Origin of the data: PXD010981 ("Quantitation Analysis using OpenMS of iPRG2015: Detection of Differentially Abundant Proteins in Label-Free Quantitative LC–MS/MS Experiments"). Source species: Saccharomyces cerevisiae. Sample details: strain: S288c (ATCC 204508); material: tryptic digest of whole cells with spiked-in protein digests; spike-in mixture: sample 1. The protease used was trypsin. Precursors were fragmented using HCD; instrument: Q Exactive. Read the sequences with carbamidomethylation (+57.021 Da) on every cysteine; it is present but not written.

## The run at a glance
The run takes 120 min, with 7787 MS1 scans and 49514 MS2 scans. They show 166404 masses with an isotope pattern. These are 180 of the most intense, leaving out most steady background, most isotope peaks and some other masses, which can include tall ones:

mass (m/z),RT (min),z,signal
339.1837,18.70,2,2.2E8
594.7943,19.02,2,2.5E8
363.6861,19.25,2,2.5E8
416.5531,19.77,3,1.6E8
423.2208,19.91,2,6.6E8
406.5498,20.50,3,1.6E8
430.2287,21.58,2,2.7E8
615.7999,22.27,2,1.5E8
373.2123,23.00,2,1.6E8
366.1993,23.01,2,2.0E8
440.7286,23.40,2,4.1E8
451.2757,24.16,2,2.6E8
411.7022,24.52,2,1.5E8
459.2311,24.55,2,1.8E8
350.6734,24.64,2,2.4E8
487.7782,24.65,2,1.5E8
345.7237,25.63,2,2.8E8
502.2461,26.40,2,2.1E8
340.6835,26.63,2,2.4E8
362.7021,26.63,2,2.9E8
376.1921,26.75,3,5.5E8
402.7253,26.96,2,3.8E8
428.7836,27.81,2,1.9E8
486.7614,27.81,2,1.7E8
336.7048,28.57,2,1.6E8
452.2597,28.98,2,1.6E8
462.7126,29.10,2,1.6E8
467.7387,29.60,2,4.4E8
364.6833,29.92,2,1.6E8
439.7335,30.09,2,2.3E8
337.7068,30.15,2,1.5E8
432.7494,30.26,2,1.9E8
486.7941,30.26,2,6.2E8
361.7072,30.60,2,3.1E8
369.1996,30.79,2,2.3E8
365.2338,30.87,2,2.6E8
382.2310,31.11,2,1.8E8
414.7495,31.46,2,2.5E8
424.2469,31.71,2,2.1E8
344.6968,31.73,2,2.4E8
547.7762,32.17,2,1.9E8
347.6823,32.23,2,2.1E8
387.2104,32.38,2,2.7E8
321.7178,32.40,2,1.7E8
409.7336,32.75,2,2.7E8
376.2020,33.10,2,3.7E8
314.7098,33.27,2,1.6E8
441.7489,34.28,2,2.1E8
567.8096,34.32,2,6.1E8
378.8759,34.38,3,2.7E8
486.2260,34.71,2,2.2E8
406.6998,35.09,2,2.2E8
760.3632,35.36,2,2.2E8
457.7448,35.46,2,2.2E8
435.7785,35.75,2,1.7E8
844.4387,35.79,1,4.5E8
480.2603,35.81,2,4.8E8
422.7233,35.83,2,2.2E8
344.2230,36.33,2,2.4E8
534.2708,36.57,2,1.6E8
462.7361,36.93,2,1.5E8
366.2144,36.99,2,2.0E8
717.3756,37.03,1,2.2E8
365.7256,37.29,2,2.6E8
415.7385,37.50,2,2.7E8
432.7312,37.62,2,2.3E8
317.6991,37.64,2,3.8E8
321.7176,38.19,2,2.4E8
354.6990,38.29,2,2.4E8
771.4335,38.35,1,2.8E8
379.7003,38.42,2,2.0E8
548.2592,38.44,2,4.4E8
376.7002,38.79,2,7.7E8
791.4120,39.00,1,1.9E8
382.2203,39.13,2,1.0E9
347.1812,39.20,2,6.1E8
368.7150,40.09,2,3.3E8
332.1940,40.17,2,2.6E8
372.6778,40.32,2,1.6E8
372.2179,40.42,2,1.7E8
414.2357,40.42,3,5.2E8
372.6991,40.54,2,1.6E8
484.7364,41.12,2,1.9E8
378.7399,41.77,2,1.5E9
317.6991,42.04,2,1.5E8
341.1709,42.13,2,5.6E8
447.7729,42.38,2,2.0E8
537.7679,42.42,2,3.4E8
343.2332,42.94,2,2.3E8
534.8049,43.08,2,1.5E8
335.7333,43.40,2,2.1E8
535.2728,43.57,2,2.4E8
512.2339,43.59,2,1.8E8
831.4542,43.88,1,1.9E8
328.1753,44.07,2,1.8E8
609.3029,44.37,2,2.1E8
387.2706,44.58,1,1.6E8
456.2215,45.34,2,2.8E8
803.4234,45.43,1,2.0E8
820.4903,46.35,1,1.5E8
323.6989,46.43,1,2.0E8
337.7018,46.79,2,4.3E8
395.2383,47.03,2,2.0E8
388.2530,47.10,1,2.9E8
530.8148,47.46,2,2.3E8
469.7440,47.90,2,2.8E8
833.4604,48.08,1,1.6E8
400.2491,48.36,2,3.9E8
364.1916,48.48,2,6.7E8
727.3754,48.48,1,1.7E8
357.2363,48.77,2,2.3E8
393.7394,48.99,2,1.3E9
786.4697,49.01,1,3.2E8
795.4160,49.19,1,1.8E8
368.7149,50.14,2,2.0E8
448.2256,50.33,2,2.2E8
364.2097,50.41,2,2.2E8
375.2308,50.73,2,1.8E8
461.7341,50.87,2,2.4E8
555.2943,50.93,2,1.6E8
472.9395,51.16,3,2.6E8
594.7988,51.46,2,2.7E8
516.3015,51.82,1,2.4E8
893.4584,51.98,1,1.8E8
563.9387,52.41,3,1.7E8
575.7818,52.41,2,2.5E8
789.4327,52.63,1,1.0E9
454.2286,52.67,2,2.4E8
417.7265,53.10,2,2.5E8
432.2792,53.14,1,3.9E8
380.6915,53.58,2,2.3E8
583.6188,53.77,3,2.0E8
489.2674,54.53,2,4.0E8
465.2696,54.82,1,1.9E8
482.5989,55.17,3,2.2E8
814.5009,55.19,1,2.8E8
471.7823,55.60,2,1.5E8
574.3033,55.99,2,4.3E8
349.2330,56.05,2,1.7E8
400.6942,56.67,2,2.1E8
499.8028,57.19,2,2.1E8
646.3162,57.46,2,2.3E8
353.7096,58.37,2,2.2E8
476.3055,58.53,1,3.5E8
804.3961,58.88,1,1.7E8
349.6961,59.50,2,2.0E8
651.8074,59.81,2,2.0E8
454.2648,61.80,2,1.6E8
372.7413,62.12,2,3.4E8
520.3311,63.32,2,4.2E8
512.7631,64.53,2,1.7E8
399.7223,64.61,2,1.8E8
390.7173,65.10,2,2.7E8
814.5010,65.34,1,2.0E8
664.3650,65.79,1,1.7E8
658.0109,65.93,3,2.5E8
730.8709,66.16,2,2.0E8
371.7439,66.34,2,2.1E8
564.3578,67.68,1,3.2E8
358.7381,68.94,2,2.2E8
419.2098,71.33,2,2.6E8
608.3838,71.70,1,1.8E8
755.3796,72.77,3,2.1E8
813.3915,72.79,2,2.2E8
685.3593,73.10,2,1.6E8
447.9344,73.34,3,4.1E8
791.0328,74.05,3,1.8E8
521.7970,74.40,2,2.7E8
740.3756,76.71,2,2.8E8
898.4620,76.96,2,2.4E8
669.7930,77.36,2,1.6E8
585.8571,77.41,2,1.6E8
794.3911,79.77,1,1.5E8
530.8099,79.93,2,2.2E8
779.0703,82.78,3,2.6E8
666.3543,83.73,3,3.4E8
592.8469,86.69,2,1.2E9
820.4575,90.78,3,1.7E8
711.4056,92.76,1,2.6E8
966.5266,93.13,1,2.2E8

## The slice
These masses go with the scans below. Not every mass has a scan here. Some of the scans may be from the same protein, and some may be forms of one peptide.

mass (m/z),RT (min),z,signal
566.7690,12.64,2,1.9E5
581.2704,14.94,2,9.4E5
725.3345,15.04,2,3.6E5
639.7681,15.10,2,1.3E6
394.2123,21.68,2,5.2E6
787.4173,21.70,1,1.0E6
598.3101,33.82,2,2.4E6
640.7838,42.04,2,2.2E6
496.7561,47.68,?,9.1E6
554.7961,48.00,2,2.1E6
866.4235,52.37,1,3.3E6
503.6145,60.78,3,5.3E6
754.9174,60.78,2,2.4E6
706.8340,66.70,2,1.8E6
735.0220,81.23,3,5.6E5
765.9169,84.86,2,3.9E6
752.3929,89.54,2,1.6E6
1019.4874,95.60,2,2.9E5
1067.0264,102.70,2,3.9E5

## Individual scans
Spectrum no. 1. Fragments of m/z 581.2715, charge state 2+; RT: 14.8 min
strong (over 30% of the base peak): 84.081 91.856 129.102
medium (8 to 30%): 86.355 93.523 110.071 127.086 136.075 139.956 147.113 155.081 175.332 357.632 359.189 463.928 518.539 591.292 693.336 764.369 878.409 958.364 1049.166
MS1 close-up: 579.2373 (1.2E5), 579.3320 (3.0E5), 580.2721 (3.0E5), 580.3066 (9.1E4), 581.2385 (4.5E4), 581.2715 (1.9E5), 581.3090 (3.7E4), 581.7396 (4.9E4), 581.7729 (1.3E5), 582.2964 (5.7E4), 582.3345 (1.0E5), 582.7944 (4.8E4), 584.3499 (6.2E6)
Peak labels: 147.113 y_1, 693.336 y_7, 764.369 y_8, 878.409 y_9, 155.081 b_2, 129.102 y_1-H2O, 359.189 y_3-H2O, 127.086 a_2, 84.081 imm K-NH3
Peptide: GPENAGSTAETK
How sure: 0.90
Other candidates: -
Source protein: ADP-ribosylation factor guanine nucleotide-exchange factor SEC7 (SEC7, P11075)

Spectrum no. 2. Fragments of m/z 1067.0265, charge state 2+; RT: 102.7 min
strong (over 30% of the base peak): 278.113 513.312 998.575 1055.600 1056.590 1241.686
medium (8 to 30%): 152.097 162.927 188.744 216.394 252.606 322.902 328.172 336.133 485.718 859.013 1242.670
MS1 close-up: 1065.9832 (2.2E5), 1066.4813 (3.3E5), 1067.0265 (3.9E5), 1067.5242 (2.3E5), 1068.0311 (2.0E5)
Peak labels: 513.312 y_4, 998.575 y_8, 1055.600 y_9, 1241.686 y_10
Peptide: VDAEDNTFWGPFIQPQIR
How sure: 0.60
Other candidates: -
Source protein: Probable tubulin--tyrosine ligase PBY1 (PBY1, P38254), if the peptide is right

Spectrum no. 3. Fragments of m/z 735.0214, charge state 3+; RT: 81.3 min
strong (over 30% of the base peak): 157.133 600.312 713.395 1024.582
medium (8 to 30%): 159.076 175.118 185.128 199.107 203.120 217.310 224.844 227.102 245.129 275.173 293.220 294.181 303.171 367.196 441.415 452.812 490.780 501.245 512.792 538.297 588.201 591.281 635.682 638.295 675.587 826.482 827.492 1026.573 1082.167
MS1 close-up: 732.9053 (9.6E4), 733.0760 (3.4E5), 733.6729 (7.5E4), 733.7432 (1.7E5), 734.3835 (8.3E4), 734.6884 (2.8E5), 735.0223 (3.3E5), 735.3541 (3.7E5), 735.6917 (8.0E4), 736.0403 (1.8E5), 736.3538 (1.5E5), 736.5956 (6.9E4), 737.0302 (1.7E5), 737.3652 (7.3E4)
Peak labels: 175.118 y_1, 501.245 y_3, 600.312 y_4, 713.395 y_5, 826.482 y_6, 1024.582 y_8, 512.792 y_8²⁺, 185.128 b_2, 591.281 b_5, 157.133 a_2, 199.107 int. PT, 227.102 int. PE, 827.492 y_6+i
Peptide: AIENYPESNCPTLIVYYR isolated at M+1
How sure: 0.90
Other candidates: -
Source protein: Phosducin-like protein 2 (PLP2, Q12017)

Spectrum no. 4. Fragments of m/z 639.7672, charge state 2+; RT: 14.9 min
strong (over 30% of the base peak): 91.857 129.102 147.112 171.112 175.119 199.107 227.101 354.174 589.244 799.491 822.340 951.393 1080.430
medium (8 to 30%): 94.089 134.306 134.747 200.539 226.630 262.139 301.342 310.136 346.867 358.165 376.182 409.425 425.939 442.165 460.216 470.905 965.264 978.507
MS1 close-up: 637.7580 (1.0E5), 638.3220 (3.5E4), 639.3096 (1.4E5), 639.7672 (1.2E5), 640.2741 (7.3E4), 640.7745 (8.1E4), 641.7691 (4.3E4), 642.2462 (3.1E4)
Peak labels: 147.112 y_1, 262.139 y_2, 376.182 y_3, 822.340 y_7, 951.393 y_8, 1080.430 y_9, 589.244 y_10²⁺, 199.107 b_2, 129.102 y_1-H2O, 310.136 b_3-H2O, 171.112 a_2, 227.101 int. PE
Peptide: TPEETEDTNDK
How sure: 0.99
Other candidates: -
Source protein: ADP-ribosylation factor guanine nucleotide-exchange factor SEC7 (SEC7, P11075)

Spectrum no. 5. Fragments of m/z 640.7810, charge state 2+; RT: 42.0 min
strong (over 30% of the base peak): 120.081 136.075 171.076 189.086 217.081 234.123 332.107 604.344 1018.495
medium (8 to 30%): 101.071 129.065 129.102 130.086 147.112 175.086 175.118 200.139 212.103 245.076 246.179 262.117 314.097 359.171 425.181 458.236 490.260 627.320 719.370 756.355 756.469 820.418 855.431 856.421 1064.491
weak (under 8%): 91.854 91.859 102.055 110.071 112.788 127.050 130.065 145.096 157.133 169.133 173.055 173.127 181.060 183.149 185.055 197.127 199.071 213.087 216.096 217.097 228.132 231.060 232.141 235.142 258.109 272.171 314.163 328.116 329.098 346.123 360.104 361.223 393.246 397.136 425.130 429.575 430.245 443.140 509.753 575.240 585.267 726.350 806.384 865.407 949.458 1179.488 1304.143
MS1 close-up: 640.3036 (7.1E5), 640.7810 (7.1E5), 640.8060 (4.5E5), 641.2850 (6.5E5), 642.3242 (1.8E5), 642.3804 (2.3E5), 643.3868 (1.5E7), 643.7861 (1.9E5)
Peak labels: 147.112 y_1, 246.179 y_2, 393.246 y_3, 604.344 y_5, 719.370 y_6, 820.418 y_7, 949.458 y_8, 1064.491 y_9, 217.081 b_2, 332.107 b_3, 129.102 y_1-H2O, 130.086 y_1-NH3, 490.260 y_4-NH3, 199.071 b_2-H2O, 314.097 b_3-H2O, 443.140 b_4-H2O, 189.086 a_2, 346.123 int. DET, 359.171 int. PNF, 360.104 int. DDE, 458.236 int. PNFV, 102.055 imm E, 120.081 imm F
Peptide: TDDETDPNFVK
How sure: 0.90
Other candidates: -
Source protein: Probable tubulin--tyrosine ligase PBY1 (PBY1, P38254)

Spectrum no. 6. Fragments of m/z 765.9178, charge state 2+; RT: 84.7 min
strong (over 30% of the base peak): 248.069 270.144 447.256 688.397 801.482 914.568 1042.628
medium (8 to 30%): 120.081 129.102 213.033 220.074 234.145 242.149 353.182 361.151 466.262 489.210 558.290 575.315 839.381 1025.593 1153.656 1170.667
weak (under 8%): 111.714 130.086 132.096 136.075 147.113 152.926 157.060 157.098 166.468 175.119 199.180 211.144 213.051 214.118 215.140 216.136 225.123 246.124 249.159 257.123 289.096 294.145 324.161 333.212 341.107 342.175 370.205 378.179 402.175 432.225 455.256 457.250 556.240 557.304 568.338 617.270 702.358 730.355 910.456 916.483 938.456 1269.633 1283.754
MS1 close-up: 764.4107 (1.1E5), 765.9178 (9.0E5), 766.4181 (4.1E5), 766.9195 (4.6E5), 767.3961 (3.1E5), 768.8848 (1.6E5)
Peak labels: 147.113 y_1, 234.145 y_2, 333.212 y_3, 447.256 y_4, 575.315 y_5, 688.397 y_6, 801.482 y_7, 914.568 y_8, 1042.628 y_9, 1170.667 y_10, 1283.754 y_11, 248.069 b_2, 361.151 b_3, 489.210 b_4, 617.270 b_5, 730.355 b_6, 129.102 y_1-H2O, 130.086 y_1-NH3, 216.136 y_2-H2O, 557.304 y_5-H2O, 558.290 y_5-NH3, 1025.593 y_9-NH3, 1153.656 y_10-NH3, 220.074 a_2, 702.358 a_6, 214.118 int. NV, 242.149 int. LQ, 257.123 int. QQ, 342.175 int. QNV, 370.205 int. LQQ
Peptide: SCLQQLILQNVSK
How sure: 0.99
Other candidates: -
Source protein: ADP-ribosylation factor guanine nucleotide-exchange factor SEC7 (SEC7, P11075)

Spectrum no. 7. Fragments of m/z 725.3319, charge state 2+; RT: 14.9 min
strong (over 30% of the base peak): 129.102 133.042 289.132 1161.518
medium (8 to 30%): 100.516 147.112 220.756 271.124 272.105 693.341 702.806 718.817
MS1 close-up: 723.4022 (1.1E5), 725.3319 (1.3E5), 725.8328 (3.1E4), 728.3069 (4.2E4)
Peak labels: 147.112 y_1, 693.341 y_7, 1161.518 y_12, 289.132 b_2, 129.102 y_1-H2O, 271.124 b_2-H2O, 272.105 b_2-NH3, 133.042 a_1
Peptide: CKGPENAGSTAETK
How sure: 0.60
Other candidates: -
Source protein: ADP-ribosylation factor guanine nucleotide-exchange factor SEC7 (SEC7, P11075), if the peptide is right

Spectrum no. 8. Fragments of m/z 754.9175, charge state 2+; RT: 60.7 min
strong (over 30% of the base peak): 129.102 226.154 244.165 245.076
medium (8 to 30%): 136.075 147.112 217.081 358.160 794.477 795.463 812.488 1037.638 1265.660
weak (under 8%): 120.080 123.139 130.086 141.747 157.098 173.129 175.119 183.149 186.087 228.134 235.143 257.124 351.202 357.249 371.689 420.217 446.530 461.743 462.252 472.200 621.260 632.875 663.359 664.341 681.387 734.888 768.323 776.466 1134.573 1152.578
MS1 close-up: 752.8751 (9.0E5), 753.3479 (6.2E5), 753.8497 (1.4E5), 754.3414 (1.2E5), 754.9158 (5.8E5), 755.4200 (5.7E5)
Peak labels: 147.112 y_1, 244.165 y_2, 357.249 y_3, 812.488 y_8, 1037.638 y_10, 632.875 y_12²⁺, 245.076 b_2, 358.160 b_3, 472.200 b_4, 1152.578 b_11, 1265.660 b_12, 129.102 y_1-H2O, 130.086 y_1-NH3, 226.154 y_2-H2O, 794.477 y_8-H2O, 795.463 y_8-NH3, 1134.573 b_11-H2O, 217.081 a_2, 228.134 int. LN
Peptide: DELNPKPASLSIPK
How sure: 0.99
Other candidates: -
Source protein: ADP-ribosylation factor guanine nucleotide-exchange factor SEC7 (SEC7, P11075)

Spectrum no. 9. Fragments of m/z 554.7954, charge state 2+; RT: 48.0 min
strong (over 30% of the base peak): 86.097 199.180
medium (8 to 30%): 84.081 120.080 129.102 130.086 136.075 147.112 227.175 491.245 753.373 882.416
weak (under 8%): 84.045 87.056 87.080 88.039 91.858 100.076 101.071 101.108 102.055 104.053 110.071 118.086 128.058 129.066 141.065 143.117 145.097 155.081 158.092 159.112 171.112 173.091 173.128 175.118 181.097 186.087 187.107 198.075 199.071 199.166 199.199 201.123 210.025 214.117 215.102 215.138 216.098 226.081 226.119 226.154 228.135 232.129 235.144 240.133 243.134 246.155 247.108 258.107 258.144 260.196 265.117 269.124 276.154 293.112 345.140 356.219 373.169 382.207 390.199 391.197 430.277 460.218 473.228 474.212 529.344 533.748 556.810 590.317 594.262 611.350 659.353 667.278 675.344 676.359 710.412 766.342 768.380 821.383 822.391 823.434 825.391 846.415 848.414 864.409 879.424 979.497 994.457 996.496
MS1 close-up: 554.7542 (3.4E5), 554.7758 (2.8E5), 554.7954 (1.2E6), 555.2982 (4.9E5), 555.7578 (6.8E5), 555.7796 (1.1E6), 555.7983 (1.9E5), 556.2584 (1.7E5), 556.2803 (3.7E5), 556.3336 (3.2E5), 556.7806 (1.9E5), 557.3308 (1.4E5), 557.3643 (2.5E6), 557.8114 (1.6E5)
Peak labels: 147.112 y_1, 276.154 y_2, 390.199 y_3, 491.245 y_4, 590.317 y_5, 753.373 y_6, 882.416 y_7, 227.175 b_2, 356.219 b_3, 129.102 y_1-H2O, 130.086 y_1-NH3, 258.144 y_2-H2O, 373.169 y_3-NH3, 473.228 y_4-H2O, 474.212 y_4-NH3, 864.409 y_7-H2O, 199.180 a_2, 173.128 int. VT-CO, 201.123 int. VT, 215.138 int. IE-CO, 216.098 int. TN, 243.134 int. IE, 265.117 int. EY-CO, 293.112 int. EY, 345.140 int. TNE, 84.045 imm E-H2O, 84.081 imm K-NH3, 86.097 imm L/I, 87.056 imm N, 101.108 imm K, 102.055 imm E, 136.075 imm Y
Peptide: LIEYVTNEK
How sure: 0.99
Other candidates: -
Source protein: SIT4-associating protein SAP190 (SAP190, P36123)

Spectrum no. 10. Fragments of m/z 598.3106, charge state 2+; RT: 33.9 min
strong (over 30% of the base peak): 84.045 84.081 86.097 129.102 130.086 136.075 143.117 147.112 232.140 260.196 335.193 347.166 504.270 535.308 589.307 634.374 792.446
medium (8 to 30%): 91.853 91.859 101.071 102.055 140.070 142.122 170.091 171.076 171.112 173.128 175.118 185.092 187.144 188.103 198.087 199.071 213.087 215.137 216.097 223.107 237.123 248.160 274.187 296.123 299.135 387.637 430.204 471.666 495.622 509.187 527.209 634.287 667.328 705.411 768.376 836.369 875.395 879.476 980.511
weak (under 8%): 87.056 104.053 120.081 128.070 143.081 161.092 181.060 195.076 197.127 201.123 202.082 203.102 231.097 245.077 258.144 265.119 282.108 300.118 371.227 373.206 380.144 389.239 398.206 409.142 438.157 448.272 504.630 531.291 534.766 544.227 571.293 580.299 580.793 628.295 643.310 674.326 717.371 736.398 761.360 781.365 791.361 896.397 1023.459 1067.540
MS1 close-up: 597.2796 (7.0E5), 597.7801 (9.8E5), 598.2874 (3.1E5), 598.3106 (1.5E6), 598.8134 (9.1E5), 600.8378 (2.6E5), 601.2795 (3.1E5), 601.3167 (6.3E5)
Peak labels: 147.112 y_1, 248.160 y_2, 335.193 y_3, 448.272 y_4, 535.308 y_5, 634.374 y_6, 705.411 y_7, 792.446 y_8, 879.476 y_9, 980.511 y_10, 1067.540 y_11, 216.097 b_2, 129.102 y_1-H2O, 130.086 y_1-NH3, 198.087 b_2-H2O, 199.071 b_2-NH3, 299.135 b_3-H2O, 300.118 b_3-NH3, 544.227 b_6-H2O, 643.310 b_7-H2O, 101.071 a_1, 188.103 a_2, 589.307 p-H2O²⁺, 258.144 int. SAV, 371.227 int. AVSL, 84.045 imm Q-NH3, 84.081 imm K-NH3, 86.097 imm L/I
Peptide: QSTSSAVSLSTK
How sure: 0.99
Other candidates: -
Source protein: ADP-ribosylation factor guanine nucleotide-exchange factor SEC7 (SEC7, P11075)

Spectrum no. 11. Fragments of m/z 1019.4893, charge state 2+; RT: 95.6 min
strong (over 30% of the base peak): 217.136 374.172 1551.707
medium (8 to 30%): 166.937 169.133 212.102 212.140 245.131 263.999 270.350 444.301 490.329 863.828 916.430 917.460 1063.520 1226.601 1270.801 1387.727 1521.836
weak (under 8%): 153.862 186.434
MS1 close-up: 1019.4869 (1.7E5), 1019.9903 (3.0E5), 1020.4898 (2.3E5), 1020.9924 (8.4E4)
Peak labels: 1063.520 y_8, 1226.601 y_9, 1551.707 y_12, 245.131 b_2, 374.172 b_3, 217.136 a_2, 212.102 int. PN
Peptide: LMELPNNYFTNSYIYR
How sure: 0.90
Other candidates: -
Source protein: Probable tubulin--tyrosine ligase PBY1 (PBY1, P38254)

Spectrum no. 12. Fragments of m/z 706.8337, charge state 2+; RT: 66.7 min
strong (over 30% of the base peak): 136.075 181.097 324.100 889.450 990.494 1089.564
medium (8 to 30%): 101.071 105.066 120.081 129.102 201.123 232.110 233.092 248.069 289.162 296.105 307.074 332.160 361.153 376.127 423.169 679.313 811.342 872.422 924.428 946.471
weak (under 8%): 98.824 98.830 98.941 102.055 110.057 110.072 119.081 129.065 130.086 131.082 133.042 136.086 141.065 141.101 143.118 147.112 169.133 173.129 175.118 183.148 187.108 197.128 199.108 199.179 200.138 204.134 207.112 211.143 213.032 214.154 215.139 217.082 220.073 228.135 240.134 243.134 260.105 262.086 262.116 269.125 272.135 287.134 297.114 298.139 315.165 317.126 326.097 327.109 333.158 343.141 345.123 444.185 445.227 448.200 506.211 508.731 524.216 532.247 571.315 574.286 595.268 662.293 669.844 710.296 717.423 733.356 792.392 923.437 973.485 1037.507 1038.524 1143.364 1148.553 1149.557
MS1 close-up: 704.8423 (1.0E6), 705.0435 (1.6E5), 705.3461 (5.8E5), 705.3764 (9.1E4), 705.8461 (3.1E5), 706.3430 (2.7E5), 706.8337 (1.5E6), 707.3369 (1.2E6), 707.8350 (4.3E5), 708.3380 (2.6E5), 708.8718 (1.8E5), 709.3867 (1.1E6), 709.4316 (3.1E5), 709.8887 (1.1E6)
Peak labels: 175.118 y_1, 289.162 y_2, 532.247 y_4, 679.313 y_5, 792.392 y_6, 889.450 y_7, 445.227 y_7²⁺, 990.494 y_8, 1089.564 y_9, 324.100 b_2, 423.169 b_3, 524.216 b_4, 272.135 y_2-NH3, 662.293 y_5-NH3, 872.422 y_7-NH3, 296.105 a_2, 173.129 int. VT-CO, 181.097 int. TP-H2O, 183.148 int. PI-CO, 199.108 int. TP, 201.123 int. VT, 211.143 int. PI, 232.110 int. CV-CO, 260.105 int. CV, 262.116 int. FN, 343.141 int. CVT-H2O, 361.153 int. CVT, 102.055 imm E, 120.081 imm F, 133.042 imm C(cam), 136.075 imm Y
Peptide: YCVTPIFNENR
How sure: 0.99
Other candidates: -
Source protein: Probable tubulin--tyrosine ligase PBY1 (PBY1, P38254)

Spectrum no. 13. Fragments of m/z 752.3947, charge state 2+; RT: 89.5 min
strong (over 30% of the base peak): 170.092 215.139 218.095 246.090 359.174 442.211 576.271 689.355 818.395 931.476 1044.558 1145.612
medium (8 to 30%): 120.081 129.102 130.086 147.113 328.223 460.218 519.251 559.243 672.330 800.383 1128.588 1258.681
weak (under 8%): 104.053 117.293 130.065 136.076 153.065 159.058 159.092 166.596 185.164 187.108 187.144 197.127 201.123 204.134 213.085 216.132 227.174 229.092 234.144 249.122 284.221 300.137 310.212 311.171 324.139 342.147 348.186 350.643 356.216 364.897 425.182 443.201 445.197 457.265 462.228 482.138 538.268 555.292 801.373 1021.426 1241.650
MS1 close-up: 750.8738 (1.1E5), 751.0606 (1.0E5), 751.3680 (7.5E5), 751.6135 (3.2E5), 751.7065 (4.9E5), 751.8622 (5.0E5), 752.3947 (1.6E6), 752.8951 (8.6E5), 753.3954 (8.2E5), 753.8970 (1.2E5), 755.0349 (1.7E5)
Peak labels: 147.113 y_1, 234.144 y_2, 348.186 y_3, 462.228 y_4, 519.251 y_5, 576.271 y_6, 689.355 y_7, 818.395 y_8, 931.476 y_9, 1044.558 y_10, 1145.612 y_11, 1258.681 y_12, 246.090 b_2, 359.174 b_3, 460.218 b_4, 129.102 y_1-H2O, 130.086 y_1-NH3, 216.132 y_2-H2O, 445.197 y_4-NH3, 559.243 y_6-NH3, 672.330 y_7-NH3, 800.383 y_8-H2O, 801.373 y_8-NH3, 1128.588 y_11-NH3, 342.147 b_3-NH3, 442.211 b_4-H2O, 443.201 b_4-NH3, 555.292 b_5-H2O, 218.095 a_2, 187.144 int. IT-CO, 197.127 int. IT-H2O, 215.139 int. IT, 227.174 int. LL, 229.092 int. NN, 310.212 int. ITL-H2O, 328.223 int. ITL, 356.216 int. LLE, 457.265 int. TLLE, 104.053 imm M
Peptide: NMITLLELGGNNSK
How sure: 0.99
Other candidates: -
Source protein: Phosducin-like protein 2 (PLP2, Q12017)

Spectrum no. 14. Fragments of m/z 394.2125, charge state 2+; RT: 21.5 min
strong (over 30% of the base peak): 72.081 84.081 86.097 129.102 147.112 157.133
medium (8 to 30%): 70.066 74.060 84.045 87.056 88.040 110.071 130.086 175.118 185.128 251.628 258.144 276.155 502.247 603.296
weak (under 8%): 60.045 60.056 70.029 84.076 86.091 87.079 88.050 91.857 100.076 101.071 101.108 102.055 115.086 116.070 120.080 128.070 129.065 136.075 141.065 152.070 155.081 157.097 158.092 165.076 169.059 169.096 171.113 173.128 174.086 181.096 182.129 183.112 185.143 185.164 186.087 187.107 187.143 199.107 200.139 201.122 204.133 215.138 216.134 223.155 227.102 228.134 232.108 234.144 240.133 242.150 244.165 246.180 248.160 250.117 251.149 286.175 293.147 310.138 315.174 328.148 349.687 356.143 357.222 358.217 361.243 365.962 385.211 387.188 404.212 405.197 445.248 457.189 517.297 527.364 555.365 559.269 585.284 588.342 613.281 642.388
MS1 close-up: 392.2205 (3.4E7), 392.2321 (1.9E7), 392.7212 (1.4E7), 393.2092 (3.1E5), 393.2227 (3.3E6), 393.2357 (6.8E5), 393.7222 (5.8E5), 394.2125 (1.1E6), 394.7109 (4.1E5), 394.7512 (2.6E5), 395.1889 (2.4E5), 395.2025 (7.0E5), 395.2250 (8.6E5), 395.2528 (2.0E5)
Peak labels: 147.112 y_1, 276.155 y_2, 405.197 y_3, 502.247 y_4, 251.628 y_4²⁺, 603.296 y_5, 185.128 b_2, 286.175 b_3, 129.102 y_1-H2O, 130.086 y_1-NH3, 258.144 y_2-H2O, 387.188 y_3-H2O, 585.284 y_5-H2O, 293.147 y_5-H2O²⁺, 349.687 y_6-H2O²⁺, 157.133 a_2, 171.113 int. TP-CO, 181.096 int. TP-H2O, 187.143 int. LT-CO, 199.107 int. TP, 215.138 int. LT, 227.102 int. PE, 310.138 int. TPE-H2O, 328.148 int. TPE, 356.143 int. PEE, 457.189 int. TPEE, 70.066 imm P, 74.060 imm T, 84.045 imm E-H2O, 84.081 imm K-NH3, 86.097 imm L/I, 101.108 imm K, 102.055 imm E
Peptide: ALTPEEK
How sure: 0.98
Other candidates: -
Source protein: Non-histone chromosomal protein 6A (NHP6A, P11632)

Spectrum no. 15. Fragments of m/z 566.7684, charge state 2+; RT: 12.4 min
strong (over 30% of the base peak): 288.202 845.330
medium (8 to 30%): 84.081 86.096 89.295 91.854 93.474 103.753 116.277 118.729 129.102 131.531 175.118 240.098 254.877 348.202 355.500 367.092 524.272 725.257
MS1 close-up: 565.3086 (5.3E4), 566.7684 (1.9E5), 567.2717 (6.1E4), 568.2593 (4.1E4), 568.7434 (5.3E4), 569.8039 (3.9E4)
Peak labels: 175.118 y_1, 288.202 y_2, 845.330 b_7, 86.096 imm L/I
Peptide: RNESNEDIR
How sure: 0.90
Other candidates: -
Source protein: ADP-ribosylation factor guanine nucleotide-exchange factor SEC7 (SEC7, P11075)

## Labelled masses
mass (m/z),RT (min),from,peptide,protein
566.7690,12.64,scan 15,RNESNEDIR,SEC7
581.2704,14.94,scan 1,GPENAGSTAETK,SEC7
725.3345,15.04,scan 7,CKGPENAGSTAETK (uncertain),"SEC7, if the peptide is right"
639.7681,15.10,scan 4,TPEETEDTNDK,SEC7
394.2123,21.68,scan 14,ALTPEEK,NHP6A
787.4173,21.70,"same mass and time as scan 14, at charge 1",ALTPEEK,NHP6A
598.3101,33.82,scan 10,QSTSSAVSLSTK,SEC7
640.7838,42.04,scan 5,TDDETDPNFVK,PBY1
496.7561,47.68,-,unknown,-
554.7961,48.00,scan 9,LIEYVTNEK,SAP190
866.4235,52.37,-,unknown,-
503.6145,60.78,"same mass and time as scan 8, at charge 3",DELNPKPASLSIPK,SEC7
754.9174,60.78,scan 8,DELNPKPASLSIPK,SEC7
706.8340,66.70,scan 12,YCVTPIFNENR,PBY1
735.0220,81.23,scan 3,AIENYPESNCPTLIVYYR isolated at M+1,PLP2
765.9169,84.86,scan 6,SCLQQLILQNVSK,SEC7
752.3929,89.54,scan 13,NMITLLELGGNNSK,PLP2
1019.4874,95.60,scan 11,LMELPNNYFTNSYIYR,PBY1
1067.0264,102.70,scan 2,VDAEDNTFWGPFIQPQIR (uncertain),"PBY1, if the peptide is right"

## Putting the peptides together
- Scans 1, 4, 6, 8, 10 and 15: 6 peptides of ADP-ribosylation factor guanine nucleotide-exchange factor SEC7 (SEC7, P11075). These scans cover residues 53-64, 76-86, 430-441, 1662-1674, 1781-1794 and 1801-1809 of its 2009 residues. Scan 7 may belong here too.
- Scans 3 and 13: 2 peptides of Phosducin-like protein 2 (PLP2, Q12017). These scans cover residues 177-194 and 200-213 of its 286 residues.
- Scans 5, 11 and 12: 3 peptides of Probable tubulin--tyrosine ligase PBY1 (PBY1, P38254). These scans cover residues 395-410, 721-731 and 734-744 of its 753 residues. Scan 2 may belong here too.